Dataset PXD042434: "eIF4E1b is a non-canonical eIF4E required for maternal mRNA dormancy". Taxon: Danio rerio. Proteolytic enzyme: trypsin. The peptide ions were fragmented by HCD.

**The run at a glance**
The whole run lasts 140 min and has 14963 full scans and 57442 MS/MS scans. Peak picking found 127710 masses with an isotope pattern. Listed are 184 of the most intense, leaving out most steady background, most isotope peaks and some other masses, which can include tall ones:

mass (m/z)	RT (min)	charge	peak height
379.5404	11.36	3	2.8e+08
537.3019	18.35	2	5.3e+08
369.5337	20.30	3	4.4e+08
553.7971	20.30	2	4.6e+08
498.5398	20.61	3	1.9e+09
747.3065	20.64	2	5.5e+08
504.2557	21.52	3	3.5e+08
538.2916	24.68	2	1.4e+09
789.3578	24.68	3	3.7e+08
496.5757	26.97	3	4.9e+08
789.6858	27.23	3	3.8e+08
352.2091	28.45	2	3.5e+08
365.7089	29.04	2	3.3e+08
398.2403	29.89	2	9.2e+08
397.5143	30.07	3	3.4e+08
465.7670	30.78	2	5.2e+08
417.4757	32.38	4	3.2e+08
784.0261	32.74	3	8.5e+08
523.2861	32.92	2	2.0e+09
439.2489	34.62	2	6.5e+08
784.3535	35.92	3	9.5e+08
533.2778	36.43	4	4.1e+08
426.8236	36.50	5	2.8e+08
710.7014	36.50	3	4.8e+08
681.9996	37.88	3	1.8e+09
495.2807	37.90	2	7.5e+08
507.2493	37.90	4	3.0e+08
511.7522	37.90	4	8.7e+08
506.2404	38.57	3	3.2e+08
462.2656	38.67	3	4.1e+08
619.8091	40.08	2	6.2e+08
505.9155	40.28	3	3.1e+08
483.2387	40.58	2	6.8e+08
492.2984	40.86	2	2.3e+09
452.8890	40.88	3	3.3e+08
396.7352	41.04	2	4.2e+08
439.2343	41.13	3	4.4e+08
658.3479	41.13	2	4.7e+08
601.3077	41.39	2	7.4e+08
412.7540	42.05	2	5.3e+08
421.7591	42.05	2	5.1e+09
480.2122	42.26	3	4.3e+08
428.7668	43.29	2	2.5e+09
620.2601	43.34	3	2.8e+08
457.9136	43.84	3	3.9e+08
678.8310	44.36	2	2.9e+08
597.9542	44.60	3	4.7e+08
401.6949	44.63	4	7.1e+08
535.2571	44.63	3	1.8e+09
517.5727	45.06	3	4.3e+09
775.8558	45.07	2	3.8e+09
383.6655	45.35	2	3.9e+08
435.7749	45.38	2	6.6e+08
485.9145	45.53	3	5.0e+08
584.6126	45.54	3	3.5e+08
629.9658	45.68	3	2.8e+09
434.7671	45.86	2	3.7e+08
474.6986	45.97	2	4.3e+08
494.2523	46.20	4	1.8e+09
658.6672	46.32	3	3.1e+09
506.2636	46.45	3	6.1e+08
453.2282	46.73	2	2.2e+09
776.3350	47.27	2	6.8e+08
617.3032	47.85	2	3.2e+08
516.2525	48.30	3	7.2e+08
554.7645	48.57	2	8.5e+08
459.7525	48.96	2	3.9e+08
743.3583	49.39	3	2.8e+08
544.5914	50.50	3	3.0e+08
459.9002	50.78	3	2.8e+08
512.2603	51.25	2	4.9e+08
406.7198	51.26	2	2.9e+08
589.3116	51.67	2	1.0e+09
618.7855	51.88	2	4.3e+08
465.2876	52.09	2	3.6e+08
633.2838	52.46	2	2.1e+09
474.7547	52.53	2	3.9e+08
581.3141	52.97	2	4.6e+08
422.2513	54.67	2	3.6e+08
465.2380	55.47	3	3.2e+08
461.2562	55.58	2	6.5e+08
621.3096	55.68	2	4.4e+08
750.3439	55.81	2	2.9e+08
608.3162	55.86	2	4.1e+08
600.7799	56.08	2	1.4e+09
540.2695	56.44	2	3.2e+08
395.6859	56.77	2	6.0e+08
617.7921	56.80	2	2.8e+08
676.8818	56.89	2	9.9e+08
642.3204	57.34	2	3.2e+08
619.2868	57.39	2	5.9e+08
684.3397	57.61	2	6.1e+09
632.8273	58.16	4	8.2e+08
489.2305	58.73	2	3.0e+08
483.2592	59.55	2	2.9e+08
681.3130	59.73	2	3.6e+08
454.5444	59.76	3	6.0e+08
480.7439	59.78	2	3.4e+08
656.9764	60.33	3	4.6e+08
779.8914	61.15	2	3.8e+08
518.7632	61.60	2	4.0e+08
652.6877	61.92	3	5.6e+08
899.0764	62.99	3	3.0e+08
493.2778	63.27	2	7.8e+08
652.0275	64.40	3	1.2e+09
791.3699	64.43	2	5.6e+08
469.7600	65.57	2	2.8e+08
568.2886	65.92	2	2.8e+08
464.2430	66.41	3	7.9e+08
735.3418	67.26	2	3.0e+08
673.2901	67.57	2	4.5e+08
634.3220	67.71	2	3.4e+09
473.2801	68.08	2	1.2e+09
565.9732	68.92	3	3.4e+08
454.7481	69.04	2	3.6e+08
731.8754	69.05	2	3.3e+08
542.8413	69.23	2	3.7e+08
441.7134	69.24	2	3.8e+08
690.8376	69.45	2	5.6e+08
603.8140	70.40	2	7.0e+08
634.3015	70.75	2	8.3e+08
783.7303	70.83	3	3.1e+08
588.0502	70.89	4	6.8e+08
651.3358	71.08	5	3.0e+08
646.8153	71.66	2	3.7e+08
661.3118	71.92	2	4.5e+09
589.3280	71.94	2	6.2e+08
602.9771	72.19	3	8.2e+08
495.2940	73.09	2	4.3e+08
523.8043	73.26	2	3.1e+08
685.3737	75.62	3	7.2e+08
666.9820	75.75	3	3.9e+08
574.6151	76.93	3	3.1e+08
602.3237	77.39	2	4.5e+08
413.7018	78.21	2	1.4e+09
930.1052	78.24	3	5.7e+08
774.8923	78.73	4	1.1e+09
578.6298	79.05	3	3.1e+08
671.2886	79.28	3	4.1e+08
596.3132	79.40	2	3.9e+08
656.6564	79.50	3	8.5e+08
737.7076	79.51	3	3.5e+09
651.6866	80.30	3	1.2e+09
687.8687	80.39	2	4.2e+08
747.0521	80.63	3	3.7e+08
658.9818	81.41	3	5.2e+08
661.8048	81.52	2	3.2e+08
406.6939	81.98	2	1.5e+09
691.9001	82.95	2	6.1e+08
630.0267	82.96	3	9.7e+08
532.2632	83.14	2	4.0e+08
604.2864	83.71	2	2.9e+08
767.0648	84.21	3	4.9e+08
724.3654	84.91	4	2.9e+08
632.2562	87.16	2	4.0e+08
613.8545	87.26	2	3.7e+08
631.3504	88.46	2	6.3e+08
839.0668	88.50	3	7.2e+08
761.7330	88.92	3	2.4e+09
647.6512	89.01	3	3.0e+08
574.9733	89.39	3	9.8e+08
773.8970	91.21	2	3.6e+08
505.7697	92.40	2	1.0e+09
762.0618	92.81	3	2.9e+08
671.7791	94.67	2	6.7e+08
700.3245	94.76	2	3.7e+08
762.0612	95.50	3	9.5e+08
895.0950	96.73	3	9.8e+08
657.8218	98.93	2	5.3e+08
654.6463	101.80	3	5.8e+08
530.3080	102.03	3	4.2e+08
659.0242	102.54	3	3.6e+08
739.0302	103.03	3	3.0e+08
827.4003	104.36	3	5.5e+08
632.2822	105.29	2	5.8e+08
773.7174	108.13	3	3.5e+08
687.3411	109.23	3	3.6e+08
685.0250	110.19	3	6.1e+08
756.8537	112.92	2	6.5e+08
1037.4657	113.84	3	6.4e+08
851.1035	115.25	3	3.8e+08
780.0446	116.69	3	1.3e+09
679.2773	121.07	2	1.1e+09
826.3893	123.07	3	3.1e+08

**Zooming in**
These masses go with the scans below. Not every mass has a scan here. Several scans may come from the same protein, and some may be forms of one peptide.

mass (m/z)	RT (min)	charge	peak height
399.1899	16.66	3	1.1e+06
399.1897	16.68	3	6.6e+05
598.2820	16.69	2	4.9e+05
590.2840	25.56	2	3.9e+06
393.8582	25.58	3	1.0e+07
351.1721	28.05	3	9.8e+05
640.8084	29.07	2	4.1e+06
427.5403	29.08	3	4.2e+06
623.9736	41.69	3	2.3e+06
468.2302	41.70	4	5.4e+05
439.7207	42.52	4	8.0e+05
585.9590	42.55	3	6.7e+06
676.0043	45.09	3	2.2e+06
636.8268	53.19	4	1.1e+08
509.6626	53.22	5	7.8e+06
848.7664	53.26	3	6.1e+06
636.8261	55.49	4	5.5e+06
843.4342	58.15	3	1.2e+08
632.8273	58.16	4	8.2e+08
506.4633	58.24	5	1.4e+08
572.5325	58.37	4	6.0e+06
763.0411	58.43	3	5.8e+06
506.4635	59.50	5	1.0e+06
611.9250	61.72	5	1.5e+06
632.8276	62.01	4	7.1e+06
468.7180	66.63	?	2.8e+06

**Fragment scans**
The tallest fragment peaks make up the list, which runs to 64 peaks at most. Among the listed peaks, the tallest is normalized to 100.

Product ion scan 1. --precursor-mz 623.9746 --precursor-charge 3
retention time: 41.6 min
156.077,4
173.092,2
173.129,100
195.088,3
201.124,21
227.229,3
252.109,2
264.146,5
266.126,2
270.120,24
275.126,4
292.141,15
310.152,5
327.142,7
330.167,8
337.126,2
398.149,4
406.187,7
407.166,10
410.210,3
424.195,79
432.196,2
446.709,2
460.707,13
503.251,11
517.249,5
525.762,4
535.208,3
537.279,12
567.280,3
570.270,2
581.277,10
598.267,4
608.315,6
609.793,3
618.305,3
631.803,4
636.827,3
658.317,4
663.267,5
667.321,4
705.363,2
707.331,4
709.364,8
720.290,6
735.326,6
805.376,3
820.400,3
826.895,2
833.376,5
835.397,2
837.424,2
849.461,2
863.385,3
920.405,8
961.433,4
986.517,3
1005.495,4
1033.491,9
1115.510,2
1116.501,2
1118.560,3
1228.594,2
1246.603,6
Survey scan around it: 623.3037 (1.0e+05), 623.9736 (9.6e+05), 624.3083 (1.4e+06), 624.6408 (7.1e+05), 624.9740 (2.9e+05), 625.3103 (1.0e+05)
Marked peaks:
173.092: internal TA
173.129: a2
195.088: internal GH
201.124: b2
252.109: y2-18
266.126: internal HQ
270.120: y2
275.126: internal HH
292.141: internal PGH
327.142: y3
330.167: b3
398.149: internal EMH
406.187: y4-18
407.166: y4-17
410.210: y8-18^2
424.195: y4
432.196: b7^2
460.707: b8^2
517.249: b9^2
535.208: internal EMHH
537.279: y5
570.270: a5
581.277: b10^2
598.267: b5
608.315: y6
631.803: b11^2
636.827: y12^2
658.317: b12-18^2
667.321: b12^2
705.363: y13^2
707.331: a6
709.364: y7
735.326: b6
820.400: y8-17
835.397: y15^2
837.424: y8
863.385: b7
920.405: b8
1005.495: a9
1033.491: b9
1118.560: y11-17
Interpretation: SIEMHHQGLQTALPGHN
Estimated probability: 0.99
Protein: Elongation factor 1-alpha (eef1a1l3, Q7ZWA1)

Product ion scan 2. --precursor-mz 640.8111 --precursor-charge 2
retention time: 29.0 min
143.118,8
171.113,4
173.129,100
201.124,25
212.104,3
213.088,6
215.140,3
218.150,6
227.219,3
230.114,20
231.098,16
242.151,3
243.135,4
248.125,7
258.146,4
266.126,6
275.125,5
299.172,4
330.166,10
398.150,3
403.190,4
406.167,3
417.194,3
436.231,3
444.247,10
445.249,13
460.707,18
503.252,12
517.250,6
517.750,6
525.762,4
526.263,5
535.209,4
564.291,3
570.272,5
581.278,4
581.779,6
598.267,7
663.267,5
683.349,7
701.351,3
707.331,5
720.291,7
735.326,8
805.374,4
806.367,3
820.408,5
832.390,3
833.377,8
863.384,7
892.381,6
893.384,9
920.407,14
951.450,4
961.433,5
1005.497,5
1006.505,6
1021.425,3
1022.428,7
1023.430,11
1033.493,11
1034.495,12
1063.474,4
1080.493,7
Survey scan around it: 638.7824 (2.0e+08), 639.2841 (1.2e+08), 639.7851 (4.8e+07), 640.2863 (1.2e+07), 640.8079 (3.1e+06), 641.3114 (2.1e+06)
Compared with scan 1, the neutral mass is about 589.29 Da lighter. Recurring here: scan 1's b5, b6, b7, b8, b8^2, b9, b9^2 and b10^2. Moved by the same mass: scan 1's y8 to 248.125 (y2 here).
Marked peaks:
143.118: internal GL-28
171.113: internal GL
173.129: a2
201.124: b2
215.140: internal IE-28
230.114: y2-18
231.098: y2-17
242.151: internal LQ
243.135: internal IE
248.125: y2
266.126: internal HQ
275.125: internal HH
299.172: internal QGL
330.166: b3
398.150: internal EMH
406.167: internal MHH
436.231: internal HQGL
460.707: b8^2
517.250: b9^2
517.750: b9^2 M+1
535.209: internal EMHH
570.272: a5
581.278: b10^2
581.779: b10^2 M+1
598.267: b5
683.349: y6
707.331: a6
735.326: b6
820.408: y7
863.384: b7
920.407: b8
951.450: y8
1005.497: a9
1006.505: a9 M+1
1033.493: b9
1034.495: b9 M+1
1063.474: y9-17
1080.493: y9
Interpretation: SIEMHHQGLQT
Estimated probability: 0.90
Protein: Elongation factor 1-alpha (eef1a1l3, Q7ZWA1)

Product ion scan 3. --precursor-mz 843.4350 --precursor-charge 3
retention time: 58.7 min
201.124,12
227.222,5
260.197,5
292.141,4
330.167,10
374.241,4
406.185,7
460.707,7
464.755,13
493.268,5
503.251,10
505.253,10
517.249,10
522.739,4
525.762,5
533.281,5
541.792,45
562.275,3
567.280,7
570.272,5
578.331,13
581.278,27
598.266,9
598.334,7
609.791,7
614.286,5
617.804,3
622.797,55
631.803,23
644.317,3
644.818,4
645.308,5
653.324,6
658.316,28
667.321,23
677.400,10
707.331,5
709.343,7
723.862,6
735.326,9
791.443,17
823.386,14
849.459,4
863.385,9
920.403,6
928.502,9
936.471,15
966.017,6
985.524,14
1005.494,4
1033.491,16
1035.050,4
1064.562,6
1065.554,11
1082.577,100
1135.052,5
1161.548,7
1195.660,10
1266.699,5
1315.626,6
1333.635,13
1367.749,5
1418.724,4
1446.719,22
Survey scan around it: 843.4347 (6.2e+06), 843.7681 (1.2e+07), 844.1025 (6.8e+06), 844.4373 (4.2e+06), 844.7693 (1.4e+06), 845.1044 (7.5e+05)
Against scan 1, this peptide measures about 658.38 Da heavier. Shared peaks include scan 1's b7, b8, b8^2, b9, b9^2, b10^2, b11^2 and b12^2. Shifted by that mass: that scan's y2 to 928.502 (y8 here), y3 to 985.524 (y9 here), y4 to 1082.577 (y10 here), y5 to 1195.660 (y11 here), y6 to 1266.699 (y12 here).
Marked peaks:
201.124: b2
260.197: y2
292.141: internal PGH
330.167: b3
374.241: y3
406.185: internal PGHN
460.707: b8^2
464.755: y8^2
493.268: y9^2
505.253: internal PGHNV
517.249: b9^2
533.281: y10-17^2
541.792: y10^2
562.275: internal PGHNVG
570.272: a5
578.331: y5
581.278: b10^2
598.266: b5
598.334: y11^2
622.797: b11-18^2
631.803: b11^2
658.316: b12-18^2
667.321: b12^2
677.400: y6
707.331: a6
723.862: b13^2
735.326: b6
791.443: y7
863.385: b7
920.403: b8
928.502: y8
966.017: y18^2
985.524: y9
1005.494: a9
1033.491: b9
1065.554: y10-17
1082.577: y10
1135.052: b21^2
1161.548: b10
1195.660: y11
1266.699: y12
1315.626: b12-18
1333.635: b12
1367.749: y13
1418.724: a13
1446.719: b13
Interpretation: SIEMHHQGLQTALPGHNVGFNIK
Estimated probability: 0.99
Protein: Elongation factor 1-alpha (eef1a1l3, Q7ZWA1)

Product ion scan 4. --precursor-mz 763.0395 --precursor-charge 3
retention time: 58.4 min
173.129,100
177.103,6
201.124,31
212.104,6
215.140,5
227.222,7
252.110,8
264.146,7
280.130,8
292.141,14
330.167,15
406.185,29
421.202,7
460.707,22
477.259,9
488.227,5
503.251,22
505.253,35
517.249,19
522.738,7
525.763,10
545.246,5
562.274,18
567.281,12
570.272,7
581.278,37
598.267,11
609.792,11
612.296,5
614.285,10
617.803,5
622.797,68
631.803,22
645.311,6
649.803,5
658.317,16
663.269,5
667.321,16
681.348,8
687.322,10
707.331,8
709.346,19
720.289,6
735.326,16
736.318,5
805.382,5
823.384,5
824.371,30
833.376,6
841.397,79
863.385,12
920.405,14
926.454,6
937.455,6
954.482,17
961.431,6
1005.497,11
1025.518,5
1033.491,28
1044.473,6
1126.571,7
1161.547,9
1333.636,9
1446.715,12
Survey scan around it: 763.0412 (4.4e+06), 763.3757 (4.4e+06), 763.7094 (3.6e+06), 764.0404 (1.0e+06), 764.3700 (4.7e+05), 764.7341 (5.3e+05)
Compared with scan 3, this peptide measures about 241.19 Da lighter. Shared peaks include that scan's b9, b9^2, b10, b10^2, b11^2, b12, b12^2 and b13. Moved by the same mass, divided by the ion's charge: scan 3's y8 to 687.322 (y6 here), y10 to 841.397 (y8 here), y10^2 to 421.202 (y8^2 here), y11 to 954.482 (y9 here), y12 to 1025.518 (y10 here).
Marked peaks:
173.129: a2
201.124: b2
252.110: internal HN
280.130: y2
292.141: internal PGH
330.167: b3
406.185: internal PGHN
421.202: y8^2
460.707: b8^2
505.253: internal PGHNV
517.249: b9^2
562.274: internal PGHNVG
570.272: a5
581.278: b10^2
598.267: b5
622.797: b11-18^2
631.803: b11^2
658.317: b12-18^2
667.321: b12^2
687.322: y6
707.331: a6
735.326: b6
824.371: y8-17
841.397: y8
863.385: b7
920.405: b8
926.454: b17^2
937.455: y9-17
954.482: y9
1005.497: a9
1025.518: y10
1033.491: b9
1126.571: y11
1161.547: b10
1333.636: b12
1446.715: b13
Interpretation: SIEMHHQGLQTALPGHNVGFN
Estimated probability: 0.99
Protein: Elongation factor 1-alpha (eef1a1l3, Q7ZWA1)

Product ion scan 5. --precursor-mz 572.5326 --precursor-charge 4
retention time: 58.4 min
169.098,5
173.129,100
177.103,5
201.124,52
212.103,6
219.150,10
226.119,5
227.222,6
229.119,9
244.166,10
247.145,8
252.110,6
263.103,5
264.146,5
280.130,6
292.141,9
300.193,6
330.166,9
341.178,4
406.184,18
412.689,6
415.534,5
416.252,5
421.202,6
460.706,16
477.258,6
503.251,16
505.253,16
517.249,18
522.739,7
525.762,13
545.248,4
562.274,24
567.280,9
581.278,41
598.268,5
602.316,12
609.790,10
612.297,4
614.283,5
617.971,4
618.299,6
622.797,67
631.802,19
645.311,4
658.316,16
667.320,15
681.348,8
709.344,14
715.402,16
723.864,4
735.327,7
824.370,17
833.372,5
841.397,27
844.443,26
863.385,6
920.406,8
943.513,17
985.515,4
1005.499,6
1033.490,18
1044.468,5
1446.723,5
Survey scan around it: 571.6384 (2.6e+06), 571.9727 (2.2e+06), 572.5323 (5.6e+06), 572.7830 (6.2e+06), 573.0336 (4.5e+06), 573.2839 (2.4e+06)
The same neutral mass as scan 4, at another charge and at about the same time. Shared peaks include scan 4's b9^2, b10^2, b11^2, b12^2, b13, y2, y8 and y8^2.
Marked peaks:
173.129: a2
201.124: b2
252.110: internal HN
263.103: y2-17
280.130: y2
292.141: internal PGH
330.166: b3
406.184: internal PGHN
412.689: y8-17^2
421.202: y8^2
460.706: b8^2
505.253: internal PGHNV
517.249: b9^2
562.274: internal PGHNVG
581.278: b10^2
598.268: b5
617.971: b17^3
622.797: b11-18^2
631.802: b11^2
658.316: b12-18^2
667.320: b12^2
723.864: b13^2
735.327: b6
824.370: y8-17
841.397: y8
863.385: b7
920.406: b8
1005.499: a9
1033.490: b9
1446.723: b13
Interpretation: SIEMHHQGLQTALPGHNVGFN
Estimated probability: 0.99
Protein: Elongation factor 1-alpha (eef1a1l3, Q7ZWA1)

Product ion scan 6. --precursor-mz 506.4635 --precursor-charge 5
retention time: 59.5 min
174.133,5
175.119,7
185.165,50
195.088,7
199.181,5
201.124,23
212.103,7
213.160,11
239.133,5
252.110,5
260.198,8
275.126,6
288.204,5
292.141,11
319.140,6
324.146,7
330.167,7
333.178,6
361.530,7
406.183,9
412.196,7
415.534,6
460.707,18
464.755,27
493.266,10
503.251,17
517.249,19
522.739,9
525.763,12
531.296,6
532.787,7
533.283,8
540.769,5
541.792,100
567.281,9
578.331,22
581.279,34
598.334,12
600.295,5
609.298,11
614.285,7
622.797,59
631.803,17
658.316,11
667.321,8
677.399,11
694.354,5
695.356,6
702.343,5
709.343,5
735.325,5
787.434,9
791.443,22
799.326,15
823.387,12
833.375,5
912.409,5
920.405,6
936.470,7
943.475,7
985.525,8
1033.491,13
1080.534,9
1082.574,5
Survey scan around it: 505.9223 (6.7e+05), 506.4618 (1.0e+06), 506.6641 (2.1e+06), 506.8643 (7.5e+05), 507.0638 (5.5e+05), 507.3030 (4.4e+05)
Same neutral mass as scan 3, in a different charge state. Recurring here: that scan's y6, y7, y8^2, y9, y9^2, y10, y10^2 and y11^2.
Marked peaks:
195.088: internal GH
201.124: b2
252.110: internal HN
260.198: y2
275.126: internal HH
292.141: internal PGH
319.140: internal GFN
330.167: b3
361.530: y10^3
406.183: internal PGHN
460.707: b8^2
464.755: y8^2
493.266: y9^2
517.249: b9^2
533.283: y10-17^2
541.792: y10^2
578.331: y5
581.279: b10^2
598.334: y11^2
622.797: b11-18^2
631.803: b11^2
658.316: b12-18^2
667.321: b12^2
677.399: y6
735.325: b6
791.443: y7
920.405: b8
985.525: y9
1033.491: b9
1082.574: y10
Interpretation: SIEMHHQGLQTALPGHNVGFNIK
Estimated probability: 0.99
Protein: Elongation factor 1-alpha (eef1a1l3, Q7ZWA1)

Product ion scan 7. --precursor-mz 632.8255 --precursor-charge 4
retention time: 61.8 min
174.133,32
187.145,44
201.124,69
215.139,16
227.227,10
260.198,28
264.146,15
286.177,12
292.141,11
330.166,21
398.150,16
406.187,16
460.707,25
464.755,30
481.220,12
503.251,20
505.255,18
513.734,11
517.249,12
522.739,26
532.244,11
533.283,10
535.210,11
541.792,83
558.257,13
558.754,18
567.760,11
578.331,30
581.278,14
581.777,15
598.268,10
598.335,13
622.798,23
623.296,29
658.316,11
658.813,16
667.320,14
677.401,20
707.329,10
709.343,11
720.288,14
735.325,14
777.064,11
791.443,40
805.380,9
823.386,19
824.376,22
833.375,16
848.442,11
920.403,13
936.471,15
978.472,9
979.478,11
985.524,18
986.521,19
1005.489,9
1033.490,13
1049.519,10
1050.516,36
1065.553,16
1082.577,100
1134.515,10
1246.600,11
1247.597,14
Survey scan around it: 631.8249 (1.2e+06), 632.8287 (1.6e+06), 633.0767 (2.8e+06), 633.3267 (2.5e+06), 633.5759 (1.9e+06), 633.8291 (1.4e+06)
The same neutral mass as scan 6, at another charge, but 2 min later. Recurring here: that scan's y5, y6, y7, y8^2, y9, y10, y10^2 and y11^2.
Marked peaks:
201.124: b2
260.198: y2
286.177: internal TAL
292.141: internal PGH
330.166: b3
398.150: internal EMH
406.187: internal PGHN
460.707: b8^2
464.755: y8^2
505.255: internal PGHNV
517.249: b9^2
533.283: y10-17^2
535.210: internal EMHH
541.792: y10^2
578.331: y5
581.278: b10^2
581.777: b10^2 M+1
598.268: b5
598.335: y11^2
622.798: b11-18^2
623.296: b11-18^2 M+1
658.316: b12-18^2
658.813: b12-17^2
667.320: b12^2
677.401: y6
707.329: a6
735.325: b6
791.443: y7
920.403: b8
985.524: y9
986.521: y9 M+1
1005.489: a9
1033.490: b9
1065.553: y10-17
1082.577: y10
Interpretation: SIEMHHQGLQTALPGHNVGFNIK
Estimated probability: 0.99
Protein: Elongation factor 1-alpha (eef1a1l3, Q7ZWA1)

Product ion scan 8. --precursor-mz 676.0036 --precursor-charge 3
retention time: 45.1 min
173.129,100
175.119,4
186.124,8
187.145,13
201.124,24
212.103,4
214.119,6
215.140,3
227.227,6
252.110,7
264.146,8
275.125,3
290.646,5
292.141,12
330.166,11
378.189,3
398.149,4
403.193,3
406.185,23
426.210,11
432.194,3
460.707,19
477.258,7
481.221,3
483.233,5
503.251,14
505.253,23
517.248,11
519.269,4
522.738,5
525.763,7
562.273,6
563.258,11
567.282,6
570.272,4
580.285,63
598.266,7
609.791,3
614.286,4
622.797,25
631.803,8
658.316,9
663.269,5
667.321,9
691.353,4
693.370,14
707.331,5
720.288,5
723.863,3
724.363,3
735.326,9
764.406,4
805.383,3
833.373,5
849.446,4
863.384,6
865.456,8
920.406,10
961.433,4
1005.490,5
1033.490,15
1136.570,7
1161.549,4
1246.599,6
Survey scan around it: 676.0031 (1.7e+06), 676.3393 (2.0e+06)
Against scan 1, the neutral mass is about 156.09 Da heavier. The peaks in common include that scan's b7, b7^2, b8, b8^2, b9, b9^2, b11^2 and b12^2. Shifted by that mass: that scan's y2 to 426.210 (y4 here), y3 to 483.233 (y5 here), y4 to 580.285 (y6 here), y5 to 693.370 (y7 here), y6 to 764.406 (y8 here).
Marked peaks:
173.129: a2
186.124: internal NV-28
201.124: b2
214.119: internal NV
252.110: internal HN
275.125: internal HH
290.646: y6^2
292.141: internal PGH
330.166: b3
398.149: internal EMH
406.185: internal PGHN
426.210: y4
432.194: b7^2
460.707: b8^2
483.233: y5
505.253: internal PGHNV
517.248: b9^2
563.258: y6-17
570.272: a5
580.285: y6
598.266: b5
622.797: b11-18^2
631.803: b11^2
658.316: b12-18^2
667.321: b12^2
693.370: y7
707.331: a6
723.863: b13^2
724.363: b13^2 M+1
735.326: b6
764.406: y8
863.384: b7
865.456: y9
920.406: b8
1005.490: a9
1033.490: b9
1161.549: b10
Interpretation: SIEMHHQGLQTALPGHNVG
Estimated probability: 0.99
Protein: Elongation factor 1-alpha (eef1a1l3, Q7ZWA1)

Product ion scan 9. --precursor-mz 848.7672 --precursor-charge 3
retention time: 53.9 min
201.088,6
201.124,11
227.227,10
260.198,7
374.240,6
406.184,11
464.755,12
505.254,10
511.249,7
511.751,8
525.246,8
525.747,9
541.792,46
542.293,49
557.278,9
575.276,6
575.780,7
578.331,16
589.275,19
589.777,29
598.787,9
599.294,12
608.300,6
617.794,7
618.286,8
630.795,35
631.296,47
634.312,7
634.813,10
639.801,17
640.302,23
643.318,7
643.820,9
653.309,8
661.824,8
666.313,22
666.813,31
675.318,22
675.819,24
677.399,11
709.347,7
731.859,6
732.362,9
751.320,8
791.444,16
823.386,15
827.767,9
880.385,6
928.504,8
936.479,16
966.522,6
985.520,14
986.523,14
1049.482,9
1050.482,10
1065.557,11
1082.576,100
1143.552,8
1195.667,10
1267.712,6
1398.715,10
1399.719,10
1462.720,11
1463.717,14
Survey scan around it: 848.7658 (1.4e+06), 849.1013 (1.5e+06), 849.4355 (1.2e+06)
Compared with scan 3, this peptide measures about 16.00 Da heavier. Shared peaks include scan 3's y6, y7, y8, y8^2, y9, y10, y10^2 and y11. Moved by the same mass, divided by the ion's charge: scan 3's b6 to 751.320, b9 to 1049.482, b9^2 to 525.246, b10^2 to 589.275, b11^2 to 639.801.
Marked peaks:
201.124: b2
260.198: y2
374.240: y3
406.184: internal PGHN
464.755: y8^2
505.254: internal PGHNV
525.246: b9^2
525.747: b9^2 M+1
541.792: y10^2
542.293: y10^2 M+1
578.331: y5
589.275: b10^2
630.795: b11-18^2
631.296: b11-18^2 M+1
639.801: b11^2
640.302: b11^2 M+1
666.313: b12-18^2
666.813: b12-18^2 M+1
675.318: b12^2
675.819: b12^2 M+1
677.399: y6
731.859: b13^2
732.362: b13^2 M+1
751.320: b6
791.444: y7
928.504: y8
985.520: y9
986.523: y9 M+1
1049.482: b9
1050.482: b9 M+1
1065.557: y10-17
1082.576: y10
1195.667: y11
1398.715: b13-64
1399.719: b13-64 M+1
1462.720: b13
1463.717: b13 M+1
Interpretation: SIEM[Oxidation]HHQGLQTALPGHNVGFNIK
Estimated probability: 0.99
Protein: Elongation factor 1-alpha (eef1a1l3, Q7ZWA1)

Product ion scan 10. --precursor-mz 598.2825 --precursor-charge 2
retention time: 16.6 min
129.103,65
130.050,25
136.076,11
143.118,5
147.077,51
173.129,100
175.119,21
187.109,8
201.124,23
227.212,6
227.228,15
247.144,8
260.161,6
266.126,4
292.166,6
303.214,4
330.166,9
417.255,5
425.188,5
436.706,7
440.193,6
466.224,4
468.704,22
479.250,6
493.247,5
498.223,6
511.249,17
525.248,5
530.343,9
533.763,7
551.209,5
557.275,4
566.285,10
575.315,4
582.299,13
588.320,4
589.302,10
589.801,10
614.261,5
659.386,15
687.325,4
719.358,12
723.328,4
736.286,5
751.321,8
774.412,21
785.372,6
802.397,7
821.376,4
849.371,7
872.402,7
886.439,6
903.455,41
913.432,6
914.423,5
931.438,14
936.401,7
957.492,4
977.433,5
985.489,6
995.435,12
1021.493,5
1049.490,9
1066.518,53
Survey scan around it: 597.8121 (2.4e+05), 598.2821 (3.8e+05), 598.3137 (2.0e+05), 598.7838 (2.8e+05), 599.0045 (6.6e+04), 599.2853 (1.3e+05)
Relative to scan 9, the neutral mass is about 1348.73 Da lighter. The peaks in common include that scan's b2, b6, b9 and b9^2.
Marked peaks:
130.050: y1-17
147.077: y1
173.129: a2
201.124: b2
260.161: y2
266.126: internal HQ
330.166: b3
425.188: y7-17^2
440.193: b7^2
466.224: y8-64^2
468.704: b8^2
498.223: y8^2
525.248: b9^2
566.285: parent-64^2
582.299: y5
614.261: b5
687.325: b6-64
719.358: y6
723.328: a6
751.321: b6
802.397: y7-64
849.371: y7-17
872.402: b8-64
931.438: y8-64
936.401: b8
977.433: y8-18
985.489: b9-64
995.435: y8
1021.493: a9
1049.490: b9
Interpretation: SIEM[Oxidation]HHQGLQ
Estimated probability: 0.99
Protein: Elongation factor 1-alpha (eef1a1l3, Q7ZWA1)

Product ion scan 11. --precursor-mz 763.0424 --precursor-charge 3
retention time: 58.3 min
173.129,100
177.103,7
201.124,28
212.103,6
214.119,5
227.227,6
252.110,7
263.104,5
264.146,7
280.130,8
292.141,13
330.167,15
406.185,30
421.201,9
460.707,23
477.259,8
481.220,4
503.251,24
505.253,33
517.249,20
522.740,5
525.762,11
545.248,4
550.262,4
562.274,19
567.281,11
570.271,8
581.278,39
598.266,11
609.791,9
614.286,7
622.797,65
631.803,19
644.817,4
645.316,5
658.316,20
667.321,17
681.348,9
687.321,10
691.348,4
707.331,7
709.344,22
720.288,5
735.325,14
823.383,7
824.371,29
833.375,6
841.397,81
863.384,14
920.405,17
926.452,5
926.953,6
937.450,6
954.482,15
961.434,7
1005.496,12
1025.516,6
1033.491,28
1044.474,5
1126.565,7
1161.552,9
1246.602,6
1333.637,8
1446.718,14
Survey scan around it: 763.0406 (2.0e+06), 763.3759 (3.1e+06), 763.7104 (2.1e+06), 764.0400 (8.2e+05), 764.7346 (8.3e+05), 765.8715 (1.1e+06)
The same neutral mass as scan 5, in a different charge state and at about the same time. Shared peaks include scan 5's b9^2, b10^2, b11^2, b12^2, b13, y2, y8 and y8^2.
Marked peaks:
173.129: a2
201.124: b2
214.119: internal NV
252.110: internal HN
263.104: y2-17
280.130: y2
292.141: internal PGH
330.167: b3
406.185: internal PGHN
421.201: y8^2
460.707: b8^2
505.253: internal PGHNV
517.249: b9^2
550.262: y5
562.274: internal PGHNVG
570.271: a5
581.278: b10^2
598.266: b5
622.797: b11-18^2
631.803: b11^2
658.316: b12-18^2
667.321: b12^2
687.321: y6
707.331: a6
735.325: b6
824.371: y8-17
841.397: y8
863.384: b7
920.405: b8
926.452: b17^2
926.953: b17^2 M+1
937.450: y9-17
954.482: y9
1005.496: a9
1025.516: y10
1033.491: b9
1126.565: y11
1161.552: b10
1333.637: b12
1446.718: b13
Interpretation: SIEMHHQGLQTALPGHNVGFN
Estimated probability: 0.99
Protein: Elongation factor 1-alpha (eef1a1l3, Q7ZWA1)

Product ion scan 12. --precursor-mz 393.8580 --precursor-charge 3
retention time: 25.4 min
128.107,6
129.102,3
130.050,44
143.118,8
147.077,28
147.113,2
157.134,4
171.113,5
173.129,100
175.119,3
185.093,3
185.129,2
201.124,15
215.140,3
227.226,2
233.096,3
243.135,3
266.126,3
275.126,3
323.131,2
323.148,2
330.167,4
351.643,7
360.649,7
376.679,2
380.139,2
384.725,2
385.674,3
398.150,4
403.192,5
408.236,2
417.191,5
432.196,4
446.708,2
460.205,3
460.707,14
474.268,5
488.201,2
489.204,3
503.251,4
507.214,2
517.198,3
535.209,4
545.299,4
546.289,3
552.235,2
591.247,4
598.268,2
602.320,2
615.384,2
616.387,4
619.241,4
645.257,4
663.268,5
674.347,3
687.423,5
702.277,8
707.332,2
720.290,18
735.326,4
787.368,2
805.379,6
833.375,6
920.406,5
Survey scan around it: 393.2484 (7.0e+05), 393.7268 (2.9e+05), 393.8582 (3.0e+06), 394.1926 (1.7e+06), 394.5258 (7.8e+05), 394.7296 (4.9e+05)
Relative to scan 10, this peptide measures about 16.00 Da lighter. Shared peaks include that scan's b2, b3 and y1. Shifted by that mass, divided by the ion's charge: scan 10's b5 to 598.268, b6 to 735.326, b7^2 to 432.196, b8 to 920.406, b8^2 to 460.707.
Marked peaks:
130.050: y1-17
143.118: internal GL-28
147.077: y1
171.113: internal GL
173.129: a2
201.124: b2
243.135: y2-17
266.126: internal HQ
275.126: internal HH
323.148: internal HQG
330.167: b3
380.139: internal EMH-18
398.150: internal EMH
417.191: y7-17^2
432.196: b7^2
460.205: internal HHQG
460.707: b8^2
535.209: internal EMHH
598.268: b5
707.332: a6
735.326: b6
833.375: y7-17
920.406: b8
Interpretation: SIEMHHQGLQ
Estimated probability: 0.99
Protein: Elongation factor 1-alpha (eef1a1l3, Q7ZWA1)

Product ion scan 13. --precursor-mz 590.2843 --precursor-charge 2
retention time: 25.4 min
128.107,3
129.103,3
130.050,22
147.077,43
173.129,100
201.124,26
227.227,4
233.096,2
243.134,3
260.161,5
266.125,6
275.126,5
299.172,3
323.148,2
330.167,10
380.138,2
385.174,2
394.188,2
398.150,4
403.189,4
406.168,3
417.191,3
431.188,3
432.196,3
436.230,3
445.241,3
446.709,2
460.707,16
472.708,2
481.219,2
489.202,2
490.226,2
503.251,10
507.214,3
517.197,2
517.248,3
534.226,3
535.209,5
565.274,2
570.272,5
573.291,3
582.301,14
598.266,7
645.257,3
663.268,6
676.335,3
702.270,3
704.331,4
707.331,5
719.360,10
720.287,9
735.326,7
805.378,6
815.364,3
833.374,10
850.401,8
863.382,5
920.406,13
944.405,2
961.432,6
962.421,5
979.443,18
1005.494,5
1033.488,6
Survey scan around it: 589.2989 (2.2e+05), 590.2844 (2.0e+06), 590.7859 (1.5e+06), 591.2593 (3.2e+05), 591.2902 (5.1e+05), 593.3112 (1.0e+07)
Same neutral mass as scan 12, in a different charge state and at about the same time. Recurring here: that scan's b2, b3, b5, b6, b7^2, b8, b8^2 and y1.
Marked peaks:
130.050: y1-17
147.077: y1
173.129: a2
201.124: b2
243.134: y2-17
260.161: y2
266.125: internal HQ
275.126: internal HH
299.172: y3-18
323.148: internal HQG
330.167: b3
380.138: internal EMH-18
398.150: internal EMH
406.168: internal MHH
417.191: y7-17^2
432.196: b7^2
436.230: internal HQGL
445.241: y4
460.707: b8^2
481.219: y8-18^2
490.226: y8^2
517.248: b9^2
534.226: internal MHHQ
535.209: internal EMHH
565.274: y5-17
570.272: a5
582.301: y5
598.266: b5
707.331: a6
719.360: y6
735.326: b6
833.374: y7-17
850.401: y7
863.382: b7
920.406: b8
961.432: y8-18
962.421: y8-17
979.443: y8
1005.494: a9
1033.488: b9
Interpretation: SIEMHHQGLQ
Estimated probability: 0.99
Protein: Elongation factor 1-alpha (eef1a1l3, Q7ZWA1)

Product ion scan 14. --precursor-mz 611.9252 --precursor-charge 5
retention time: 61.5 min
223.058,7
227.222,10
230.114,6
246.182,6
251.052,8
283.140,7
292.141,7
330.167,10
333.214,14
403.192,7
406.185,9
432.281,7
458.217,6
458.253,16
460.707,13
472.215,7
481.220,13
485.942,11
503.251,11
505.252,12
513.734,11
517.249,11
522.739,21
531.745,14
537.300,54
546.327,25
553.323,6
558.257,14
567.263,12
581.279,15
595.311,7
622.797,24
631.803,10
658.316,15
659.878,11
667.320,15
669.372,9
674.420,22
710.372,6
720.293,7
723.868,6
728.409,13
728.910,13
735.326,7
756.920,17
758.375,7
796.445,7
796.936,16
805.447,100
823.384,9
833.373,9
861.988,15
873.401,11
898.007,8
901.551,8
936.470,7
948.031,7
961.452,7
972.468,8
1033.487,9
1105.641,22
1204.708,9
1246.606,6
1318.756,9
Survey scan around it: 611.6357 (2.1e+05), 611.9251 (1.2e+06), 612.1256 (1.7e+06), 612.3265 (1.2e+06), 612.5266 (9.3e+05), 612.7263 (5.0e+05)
Compared with scan 3, the neutral mass is about 527.31 Da heavier. Recurring here: that scan's b6, b8^2, b9, b9^2, b10^2, b11^2, b12^2 and b13^2. Shifted by that mass, divided by the ion's charge: that scan's y3 to 901.551 (y8 here), y5 to 1105.641 (y10 here), y6 to 1204.708 (y11 here), y7 to 1318.756 (y12 here), y8^2 to 728.409 (y13^2 here).
Marked peaks:
230.114: internal QT
246.182: y2
292.141: internal PGH
330.167: b3
333.214: y3
406.185: internal PGHN
432.281: y4
460.707: b8^2
485.942: y13^3
505.252: internal PGHNV
517.249: b9^2
537.300: y15^3
546.327: y5
553.323: y10^2
581.279: b10^2
622.797: b11-18^2
631.803: b11^2
658.316: b12-18^2
659.878: y12^2
667.320: b12^2
674.420: y6
723.868: b13^2
728.409: y13^2
728.910: y13^2 M+1
735.326: b6
756.920: y14^2
796.445: y15-18^2
796.936: y15-17^2
805.447: y15^2
861.988: y16^2
901.551: y8
948.031: y18^2
1033.487: b9
1105.641: y10
1204.708: y11
1318.756: y12
Interpretation: SIEMHHQGLQTALPGHNVGFNIKNVSVK
Estimated probability: 0.99
Protein: Elongation factor 1-alpha (eef1a1l3, Q7ZWA1)

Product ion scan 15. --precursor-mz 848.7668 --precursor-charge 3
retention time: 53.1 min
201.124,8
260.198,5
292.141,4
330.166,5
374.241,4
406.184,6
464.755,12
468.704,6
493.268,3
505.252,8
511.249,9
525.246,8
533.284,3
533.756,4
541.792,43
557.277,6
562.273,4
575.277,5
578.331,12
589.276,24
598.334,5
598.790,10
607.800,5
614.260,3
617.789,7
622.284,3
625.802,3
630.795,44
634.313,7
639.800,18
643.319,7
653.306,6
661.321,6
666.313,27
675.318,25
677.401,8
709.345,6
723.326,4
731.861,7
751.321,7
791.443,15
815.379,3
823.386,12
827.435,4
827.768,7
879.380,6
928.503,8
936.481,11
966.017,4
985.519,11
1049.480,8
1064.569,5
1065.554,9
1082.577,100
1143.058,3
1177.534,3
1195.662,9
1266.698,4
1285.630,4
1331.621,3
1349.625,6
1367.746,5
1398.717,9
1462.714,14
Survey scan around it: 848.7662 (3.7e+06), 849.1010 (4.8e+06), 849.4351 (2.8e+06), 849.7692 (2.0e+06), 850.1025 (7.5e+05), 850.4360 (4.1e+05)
The same precursor as scan 9. The peaks in common include that scan's y6, y7, y8, y8^2, y9, y10, y10^2 and y11.
Marked peaks:
201.124: b2
260.198: y2
292.141: internal PGH
330.166: b3
374.241: y3
406.184: internal PGHN
464.755: y8^2
468.704: b8^2
493.268: y9^2
505.252: internal PGHNV
525.246: b9^2
533.284: y10-17^2
541.792: y10^2
562.273: internal PGHNVG
578.331: y5
589.276: b10^2
598.334: y11^2
614.260: b5
630.795: b11-18^2
639.800: b11^2
666.313: b12-18^2
675.318: b12^2
677.401: y6
723.326: a6
731.861: b13^2
751.321: b6
791.443: y7
815.379: b7-64
827.435: parent-64^3
827.768: parent-64^3 M+1
879.380: b7
928.503: y8
966.017: y18^2
985.519: y9
1049.480: b9
1065.554: y10-17
1082.577: y10
1143.058: b21^2
1177.534: b10
1195.662: y11
1266.698: y12
1285.630: b12-64
1331.621: b12-18
1349.625: b12
1367.746: y13
1398.717: b13-64
1462.714: b13
Interpretation: SIEM[Oxidation]HHQGLQTALPGHNVGFNIK
Estimated probability: 0.99
Protein: Elongation factor 1-alpha (eef1a1l3, Q7ZWA1)

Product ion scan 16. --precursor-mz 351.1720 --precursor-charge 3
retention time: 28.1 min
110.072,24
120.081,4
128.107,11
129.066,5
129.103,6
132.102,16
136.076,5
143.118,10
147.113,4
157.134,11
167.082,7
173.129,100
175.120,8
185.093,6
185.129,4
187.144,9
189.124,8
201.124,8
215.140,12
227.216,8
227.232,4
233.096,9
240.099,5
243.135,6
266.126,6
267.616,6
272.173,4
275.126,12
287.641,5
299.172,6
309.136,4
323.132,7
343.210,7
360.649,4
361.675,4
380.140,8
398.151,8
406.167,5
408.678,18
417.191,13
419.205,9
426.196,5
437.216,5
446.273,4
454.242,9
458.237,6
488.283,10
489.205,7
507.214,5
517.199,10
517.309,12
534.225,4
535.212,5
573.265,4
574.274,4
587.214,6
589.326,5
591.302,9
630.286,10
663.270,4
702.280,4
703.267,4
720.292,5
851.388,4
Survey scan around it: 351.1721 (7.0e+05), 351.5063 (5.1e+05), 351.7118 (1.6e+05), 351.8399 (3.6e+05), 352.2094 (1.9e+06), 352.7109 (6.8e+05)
Compared with scan 13, this peptide measures about 128.06 Da lighter. The peaks in common include that scan's b2. Moved by the same mass, divided by the ion's charge: that scan's y2 to 132.102 (y1 here), y5 to 454.242 (y4 here), y6 to 591.302 (y5 here), y8 to 851.388 (y7 here), y8^2 to 426.196 (y7^2 here).
Marked peaks:
110.072: immonium H
132.102: y1
173.129: a2
189.124: y2
201.124: b2
287.641: y5-17^2
299.172: y3-18
361.675: y6^2
380.140: internal EMH-18
398.151: internal EMH
406.167: internal MHH
417.191: y7-18^2
426.196: y7^2
437.216: y4-17
454.242: y4
534.225: internal MHHQ
535.212: internal EMHH
574.274: y5-17
591.302: y5
851.388: y7
Interpretation: SIEMHHQGL
Estimated probability: 0.99
Protein: Elongation factor 1-alpha (eef1a1l3, Q7ZWA1)

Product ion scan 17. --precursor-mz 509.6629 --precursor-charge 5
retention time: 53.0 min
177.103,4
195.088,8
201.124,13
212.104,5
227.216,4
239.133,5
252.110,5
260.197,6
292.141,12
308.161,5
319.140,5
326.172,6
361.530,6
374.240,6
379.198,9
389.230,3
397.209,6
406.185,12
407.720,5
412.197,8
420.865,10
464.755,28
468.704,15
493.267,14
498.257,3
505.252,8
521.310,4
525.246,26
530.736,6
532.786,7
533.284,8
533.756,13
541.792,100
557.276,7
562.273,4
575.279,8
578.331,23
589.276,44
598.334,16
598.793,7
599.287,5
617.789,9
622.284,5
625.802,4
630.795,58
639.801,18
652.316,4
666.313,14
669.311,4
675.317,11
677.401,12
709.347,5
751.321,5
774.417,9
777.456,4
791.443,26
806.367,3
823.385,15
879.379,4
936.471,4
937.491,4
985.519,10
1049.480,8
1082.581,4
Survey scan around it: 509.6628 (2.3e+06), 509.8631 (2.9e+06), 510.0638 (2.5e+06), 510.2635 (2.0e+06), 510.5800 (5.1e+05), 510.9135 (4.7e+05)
The same neutral mass as scan 15, at another charge and at about the same time. Recurring here: scan 15's y6, y7, y8^2, y9, y9^2, y10, y10^2 and y11^2.
Marked peaks:
195.088: internal GH
201.124: b2
252.110: internal HN
260.197: y2
292.141: internal PGH
319.140: internal GFN
361.530: y10^3
374.240: y3
406.185: internal PGHN
464.755: y8^2
468.704: b8^2
493.267: y9^2
505.252: internal PGHNV
521.310: y4
525.246: b9^2
533.284: y10-17^2
541.792: y10^2
562.273: internal PGHNVG
578.331: y5
589.276: b10^2
598.334: y11^2
630.795: b11-18^2
639.801: b11^2
666.313: b12-18^2
675.317: b12^2
677.401: y6
751.321: b6
774.417: y7-17
791.443: y7
879.379: b7
985.519: y9
1049.480: b9
1082.581: y10
Interpretation: SIEM[Oxidation]HHQGLQTALPGHNVGFNIK
Estimated probability: 0.99
Protein: Elongation factor 1-alpha (eef1a1l3, Q7ZWA1)

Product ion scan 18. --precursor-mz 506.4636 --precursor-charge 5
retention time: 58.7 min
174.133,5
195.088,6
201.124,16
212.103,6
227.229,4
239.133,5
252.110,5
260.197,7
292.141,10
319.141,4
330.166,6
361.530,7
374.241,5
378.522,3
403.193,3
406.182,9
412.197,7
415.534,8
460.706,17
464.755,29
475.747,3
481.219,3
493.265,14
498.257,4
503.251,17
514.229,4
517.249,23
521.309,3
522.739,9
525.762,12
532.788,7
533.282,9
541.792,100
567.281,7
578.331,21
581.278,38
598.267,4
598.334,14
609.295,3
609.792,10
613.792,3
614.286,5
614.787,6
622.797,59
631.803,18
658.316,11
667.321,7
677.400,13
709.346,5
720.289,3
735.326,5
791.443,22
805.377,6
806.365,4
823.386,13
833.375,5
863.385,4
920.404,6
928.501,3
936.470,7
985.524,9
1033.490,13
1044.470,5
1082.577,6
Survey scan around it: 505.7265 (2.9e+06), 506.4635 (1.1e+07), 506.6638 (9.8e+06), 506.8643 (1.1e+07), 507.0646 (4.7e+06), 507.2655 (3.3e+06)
The same precursor as scan 6. Shared peaks include scan 6's y7, y8^2, y9, y9^2, y10, y10^2, y10^3 and y11^2.
Marked peaks:
195.088: internal GH
201.124: b2
252.110: internal HN
260.197: y2
292.141: internal PGH
319.141: internal GFN
330.166: b3
361.530: y10^3
374.241: y3
406.182: internal PGHN
460.706: b8^2
464.755: y8^2
493.265: y9^2
517.249: b9^2
521.309: y4
533.282: y10-17^2
541.792: y10^2
578.331: y5
581.278: b10^2
598.267: b5
598.334: y11^2
622.797: b11-18^2
631.803: b11^2
658.316: b12-18^2
667.321: b12^2
677.400: y6
735.326: b6
791.443: y7
863.385: b7
920.404: b8
928.501: y8
985.524: y9
1033.490: b9
1082.577: y10
Interpretation: SIEMHHQGLQTALPGHNVGFNIK
Estimated probability: 0.99
Protein: Elongation factor 1-alpha (eef1a1l3, Q7ZWA1)

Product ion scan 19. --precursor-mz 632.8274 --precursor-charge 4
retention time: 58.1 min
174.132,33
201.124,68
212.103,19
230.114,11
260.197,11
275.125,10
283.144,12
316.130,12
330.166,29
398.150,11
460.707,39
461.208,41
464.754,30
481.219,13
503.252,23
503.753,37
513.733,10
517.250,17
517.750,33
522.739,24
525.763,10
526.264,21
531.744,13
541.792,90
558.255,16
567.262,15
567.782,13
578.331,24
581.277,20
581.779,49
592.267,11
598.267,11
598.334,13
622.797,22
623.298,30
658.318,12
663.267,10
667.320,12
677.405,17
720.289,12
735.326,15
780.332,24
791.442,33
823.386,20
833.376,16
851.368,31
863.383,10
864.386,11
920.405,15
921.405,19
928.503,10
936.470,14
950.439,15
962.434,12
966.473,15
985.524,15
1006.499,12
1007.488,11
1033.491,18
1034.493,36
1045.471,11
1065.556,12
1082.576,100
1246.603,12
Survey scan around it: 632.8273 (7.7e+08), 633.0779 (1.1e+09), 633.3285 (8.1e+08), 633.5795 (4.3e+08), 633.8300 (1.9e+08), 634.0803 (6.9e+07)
Same neutral mass as scan 6, in a different charge state. Shared peaks include that scan's y5, y6, y7, y8^2, y9, y10, y10^2 and y11^2.
Marked peaks:
201.124: b2
212.103: internal QT-18
230.114: internal QT
260.197: y2
275.125: internal HH
330.166: b3
398.150: internal EMH
460.707: b8^2
461.208: b4
464.754: y8^2
517.250: b9^2
541.792: y10^2
578.331: y5
581.277: b10^2
598.267: b5
598.334: y11^2
622.797: b11-18^2
623.298: b11-18^2 M+1
658.318: b12-18^2
667.320: b12^2
677.405: y6
735.326: b6
791.442: y7
863.383: b7
920.405: b8
928.503: y8
985.524: y9
1033.491: b9
1065.556: y10-17
1082.576: y10
Interpretation: SIEMHHQGLQTALPGHNVGFNIK
Estimated probability: 0.99
Protein: Elongation factor 1-alpha (eef1a1l3, Q7ZWA1)

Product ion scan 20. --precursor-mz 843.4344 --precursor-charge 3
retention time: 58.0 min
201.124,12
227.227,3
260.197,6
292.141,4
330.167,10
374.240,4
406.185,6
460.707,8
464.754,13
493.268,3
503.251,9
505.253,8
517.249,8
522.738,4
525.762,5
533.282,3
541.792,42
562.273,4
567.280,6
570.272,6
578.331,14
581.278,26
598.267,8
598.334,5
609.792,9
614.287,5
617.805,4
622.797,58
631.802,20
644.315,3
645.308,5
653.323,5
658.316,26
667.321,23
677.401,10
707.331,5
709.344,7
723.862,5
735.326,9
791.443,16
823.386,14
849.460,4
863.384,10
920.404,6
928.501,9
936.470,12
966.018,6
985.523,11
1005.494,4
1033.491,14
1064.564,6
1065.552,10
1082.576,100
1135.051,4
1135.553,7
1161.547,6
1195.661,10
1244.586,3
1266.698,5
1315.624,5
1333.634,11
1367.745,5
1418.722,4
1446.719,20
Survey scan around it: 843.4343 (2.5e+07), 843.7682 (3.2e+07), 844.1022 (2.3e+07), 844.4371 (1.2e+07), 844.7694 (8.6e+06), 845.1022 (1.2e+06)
Same neutral mass as scan 18, at another charge. Recurring here: that scan's y7, y8, y8^2, y9, y9^2, y10, y10^2 and y11^2.
Marked peaks:
201.124: b2
260.197: y2
292.141: internal PGH
330.167: b3
374.240: y3
406.185: internal PGHN
460.707: b8^2
464.754: y8^2
493.268: y9^2
505.253: internal PGHNV
517.249: b9^2
533.282: y10-17^2
541.792: y10^2
562.273: internal PGHNVG
570.272: a5
578.331: y5
581.278: b10^2
598.267: b5
598.334: y11^2
622.797: b11-18^2
631.802: b11^2
658.316: b12-18^2
667.321: b12^2
677.401: y6
707.331: a6
723.862: b13^2
735.326: b6
791.443: y7
863.384: b7
920.404: b8
928.501: y8
966.018: y18^2
985.523: y9
1005.494: a9
1033.491: b9
1065.552: y10-17
1082.576: y10
1135.051: b21^2
1135.553: b21^2 M+1
1161.547: b10
1195.661: y11
1244.586: b11-18
1266.698: y12
1315.624: b12-18
1333.634: b12
1367.745: y13
1418.722: a13
1446.719: b13
Interpretation: SIEMHHQGLQTALPGHNVGFNIK
Estimated probability: 0.99
Protein: Elongation factor 1-alpha (eef1a1l3, Q7ZWA1)

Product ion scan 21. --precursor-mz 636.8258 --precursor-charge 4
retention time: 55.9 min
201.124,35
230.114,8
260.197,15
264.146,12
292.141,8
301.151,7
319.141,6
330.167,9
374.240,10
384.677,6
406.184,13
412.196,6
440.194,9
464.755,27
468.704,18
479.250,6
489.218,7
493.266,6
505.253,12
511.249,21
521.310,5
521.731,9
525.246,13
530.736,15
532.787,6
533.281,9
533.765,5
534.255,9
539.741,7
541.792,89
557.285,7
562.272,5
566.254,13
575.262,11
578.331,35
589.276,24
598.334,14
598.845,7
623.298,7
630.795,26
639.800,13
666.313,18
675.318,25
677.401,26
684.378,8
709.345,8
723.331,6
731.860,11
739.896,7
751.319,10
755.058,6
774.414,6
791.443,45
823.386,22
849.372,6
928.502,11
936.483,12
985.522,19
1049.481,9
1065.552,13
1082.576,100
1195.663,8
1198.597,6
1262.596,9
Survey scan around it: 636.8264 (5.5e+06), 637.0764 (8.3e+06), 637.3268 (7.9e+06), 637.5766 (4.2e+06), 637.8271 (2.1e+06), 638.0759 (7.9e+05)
Same neutral mass as scan 17, at another charge, but 3 min later. The peaks in common include scan 17's y6, y7, y8^2, y9, y9^2, y10, y10^2 and y11^2.
Marked peaks:
201.124: b2
230.114: internal QT
260.197: y2
292.141: internal PGH
301.151: internal QTA
319.141: internal GFN
330.167: b3
374.240: y3
406.184: internal PGHN
440.194: b7^2
464.755: y8^2
468.704: b8^2
493.266: y9^2
505.253: internal PGHNV
521.310: y4
525.246: b9^2
533.281: y10-17^2
541.792: y10^2
562.272: internal PGHNVG
578.331: y5
589.276: b10^2
598.334: y11^2
623.298: b17^3
630.795: b11-18^2
639.800: b11^2
666.313: b12-18^2
675.318: b12^2
677.401: y6
684.378: y13^2
731.860: b13^2
739.896: y14-17^2
751.319: b6
774.414: y7-17
791.443: y7
928.502: y8
985.522: y9
1049.481: b9
1065.552: y10-17
1082.576: y10
1195.663: y11
Interpretation: SIEM[Oxidation]HHQGLQTALPGHNVGFNIK
Estimated probability: 0.99
Protein: Elongation factor 1-alpha (eef1a1l3, Q7ZWA1)

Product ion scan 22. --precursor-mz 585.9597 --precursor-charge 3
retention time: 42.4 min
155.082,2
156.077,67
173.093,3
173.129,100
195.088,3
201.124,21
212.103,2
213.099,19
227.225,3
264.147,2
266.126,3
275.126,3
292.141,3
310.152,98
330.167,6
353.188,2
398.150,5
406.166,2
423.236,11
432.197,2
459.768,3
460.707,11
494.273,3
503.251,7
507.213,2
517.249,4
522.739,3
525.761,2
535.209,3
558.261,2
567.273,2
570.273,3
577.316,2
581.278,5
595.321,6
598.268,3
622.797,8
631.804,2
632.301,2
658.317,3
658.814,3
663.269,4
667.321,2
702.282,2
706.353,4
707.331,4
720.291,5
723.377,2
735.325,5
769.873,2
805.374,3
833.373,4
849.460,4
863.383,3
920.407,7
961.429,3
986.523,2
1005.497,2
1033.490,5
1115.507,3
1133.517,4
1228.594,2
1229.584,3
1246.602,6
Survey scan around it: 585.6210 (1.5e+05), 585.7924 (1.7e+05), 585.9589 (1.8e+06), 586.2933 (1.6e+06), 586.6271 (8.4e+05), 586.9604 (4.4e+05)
Relative to scan 1, the neutral mass is about 114.04 Da lighter. The peaks in common include scan 1's b7^2, b8, b8^2, b9, b9^2, b10^2, b11^2 and b12^2. Shifted by that mass: that scan's y2 to 156.077 (y1 here), y3 to 213.099 (y2 here), y4 to 310.152 (y3 here), y5 to 423.236 (y4 here), y6 to 494.273 (y5 here).
Marked peaks:
155.082: internal PG
156.077: y1
173.093: internal TA
173.129: a2
195.088: y2-18
201.124: b2
213.099: y2
266.126: internal HQ
275.126: internal HH
292.141: y3-18
310.152: y3
330.167: b3
353.188: y7-18^2
398.150: internal EMH
406.166: internal MHH
423.236: y4
432.197: b7^2
460.707: b8^2
494.273: y5
517.249: b9^2
535.209: internal EMHH
570.273: a5
577.316: y6-18
581.278: b10^2
595.321: y6
598.268: b5
622.797: b11-18^2
631.804: b11^2
632.301: b11^2 M+1
658.317: b12-18^2
658.814: b12-17^2
667.321: b12^2
706.353: y7-17
707.331: a6
723.377: y7
735.325: b6
863.383: b7
920.407: b8
1005.497: a9
1033.490: b9
Interpretation: SIEMHHQGLQTALPGH
Estimated probability: 0.99
Protein: Elongation factor 1-alpha (eef1a1l3, Q7ZWA1)

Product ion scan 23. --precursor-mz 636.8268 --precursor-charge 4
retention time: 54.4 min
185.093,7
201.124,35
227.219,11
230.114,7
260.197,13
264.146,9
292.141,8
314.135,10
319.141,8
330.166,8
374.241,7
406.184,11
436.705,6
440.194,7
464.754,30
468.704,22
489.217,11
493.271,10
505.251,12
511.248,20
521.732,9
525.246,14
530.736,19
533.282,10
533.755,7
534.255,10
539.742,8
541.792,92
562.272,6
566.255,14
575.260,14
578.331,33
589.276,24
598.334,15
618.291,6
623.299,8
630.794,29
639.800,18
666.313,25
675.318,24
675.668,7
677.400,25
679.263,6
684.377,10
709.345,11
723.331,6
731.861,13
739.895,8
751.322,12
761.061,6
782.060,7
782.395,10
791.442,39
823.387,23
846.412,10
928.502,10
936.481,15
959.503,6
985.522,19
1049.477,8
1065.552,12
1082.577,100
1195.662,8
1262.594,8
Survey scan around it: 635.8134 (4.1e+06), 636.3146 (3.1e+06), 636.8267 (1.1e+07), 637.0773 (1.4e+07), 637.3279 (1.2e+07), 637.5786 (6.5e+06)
The same neutral mass as scan 17, in a different charge state. The peaks in common include scan 17's y6, y7, y8^2, y9, y9^2, y10, y10^2 and y11^2.
Marked peaks:
201.124: b2
230.114: internal QT
260.197: y2
292.141: internal PGH
319.141: internal GFN
330.166: b3
374.241: y3
406.184: internal PGHN
440.194: b7^2
464.754: y8^2
468.704: b8^2
493.271: y9^2
505.251: internal PGHNV
525.246: b9^2
533.282: y10-17^2
541.792: y10^2
562.272: internal PGHNVG
578.331: y5
589.276: b10^2
598.334: y11^2
623.299: b17^3
630.794: b11-18^2
639.800: b11^2
666.313: b12-18^2
675.318: b12^2
677.400: y6
684.377: y13^2
723.331: a6
731.861: b13^2
739.895: y14-17^2
751.322: b6
782.060: y21^3
782.395: y21^3 M+1
791.442: y7
928.502: y8
985.522: y9
1049.477: b9
1065.552: y10-17
1082.577: y10
1195.662: y11
Interpretation: SIEM[Oxidation]HHQGLQTALPGHNVGFNIK
Estimated probability: 0.99
Protein: Elongation factor 1-alpha (eef1a1l3, Q7ZWA1)

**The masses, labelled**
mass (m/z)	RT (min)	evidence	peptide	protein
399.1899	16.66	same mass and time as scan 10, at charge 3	SIEM[Oxidation]HHQGLQ	eef1a1l3
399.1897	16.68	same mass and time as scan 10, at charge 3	SIEM[Oxidation]HHQGLQ	eef1a1l3
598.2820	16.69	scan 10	SIEM[Oxidation]HHQGLQ	eef1a1l3
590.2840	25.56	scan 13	SIEMHHQGLQ	eef1a1l3
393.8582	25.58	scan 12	SIEMHHQGLQ	eef1a1l3
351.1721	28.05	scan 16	SIEMHHQGL	eef1a1l3
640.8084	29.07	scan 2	SIEMHHQGLQT	eef1a1l3
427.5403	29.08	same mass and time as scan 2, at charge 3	SIEMHHQGLQT	eef1a1l3
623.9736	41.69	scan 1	SIEMHHQGLQTALPGHN	eef1a1l3
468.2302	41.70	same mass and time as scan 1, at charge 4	SIEMHHQGLQTALPGHN	eef1a1l3
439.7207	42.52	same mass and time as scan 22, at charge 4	SIEMHHQGLQTALPGH	eef1a1l3
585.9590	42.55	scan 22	SIEMHHQGLQTALPGH	eef1a1l3
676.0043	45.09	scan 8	SIEMHHQGLQTALPGHNVG	eef1a1l3
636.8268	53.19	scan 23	SIEM[Oxidation]HHQGLQTALPGHNVGFNIK	eef1a1l3
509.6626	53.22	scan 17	SIEM[Oxidation]HHQGLQTALPGHNVGFNIK	eef1a1l3
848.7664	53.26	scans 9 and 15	SIEM[Oxidation]HHQGLQTALPGHNVGFNIK	eef1a1l3
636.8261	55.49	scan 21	SIEM[Oxidation]HHQGLQTALPGHNVGFNIK	eef1a1l3
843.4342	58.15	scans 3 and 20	SIEMHHQGLQTALPGHNVGFNIK	eef1a1l3
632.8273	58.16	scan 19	SIEMHHQGLQTALPGHNVGFNIK	eef1a1l3
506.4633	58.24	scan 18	SIEMHHQGLQTALPGHNVGFNIK	eef1a1l3
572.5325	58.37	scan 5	SIEMHHQGLQTALPGHNVGFN	eef1a1l3
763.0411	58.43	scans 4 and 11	SIEMHHQGLQTALPGHNVGFN	eef1a1l3
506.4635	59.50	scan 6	SIEMHHQGLQTALPGHNVGFNIK	eef1a1l3
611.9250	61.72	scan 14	SIEMHHQGLQTALPGHNVGFNIKNVSVK	eef1a1l3
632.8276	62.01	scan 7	SIEMHHQGLQTALPGHNVGFNIK	eef1a1l3
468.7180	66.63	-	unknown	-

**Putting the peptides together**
- Scans 1, 2, 3, 4, 5, 6, 7, 8, 9, 10, 11, 12, 13, 14, 15, 16, 17, 18, 19, 20, 21, 22 and 23: 9 peptides of Elongation factor 1-alpha (eef1a1l3, Q7ZWA1). These scans cover residues 316-343 of its 483 residues.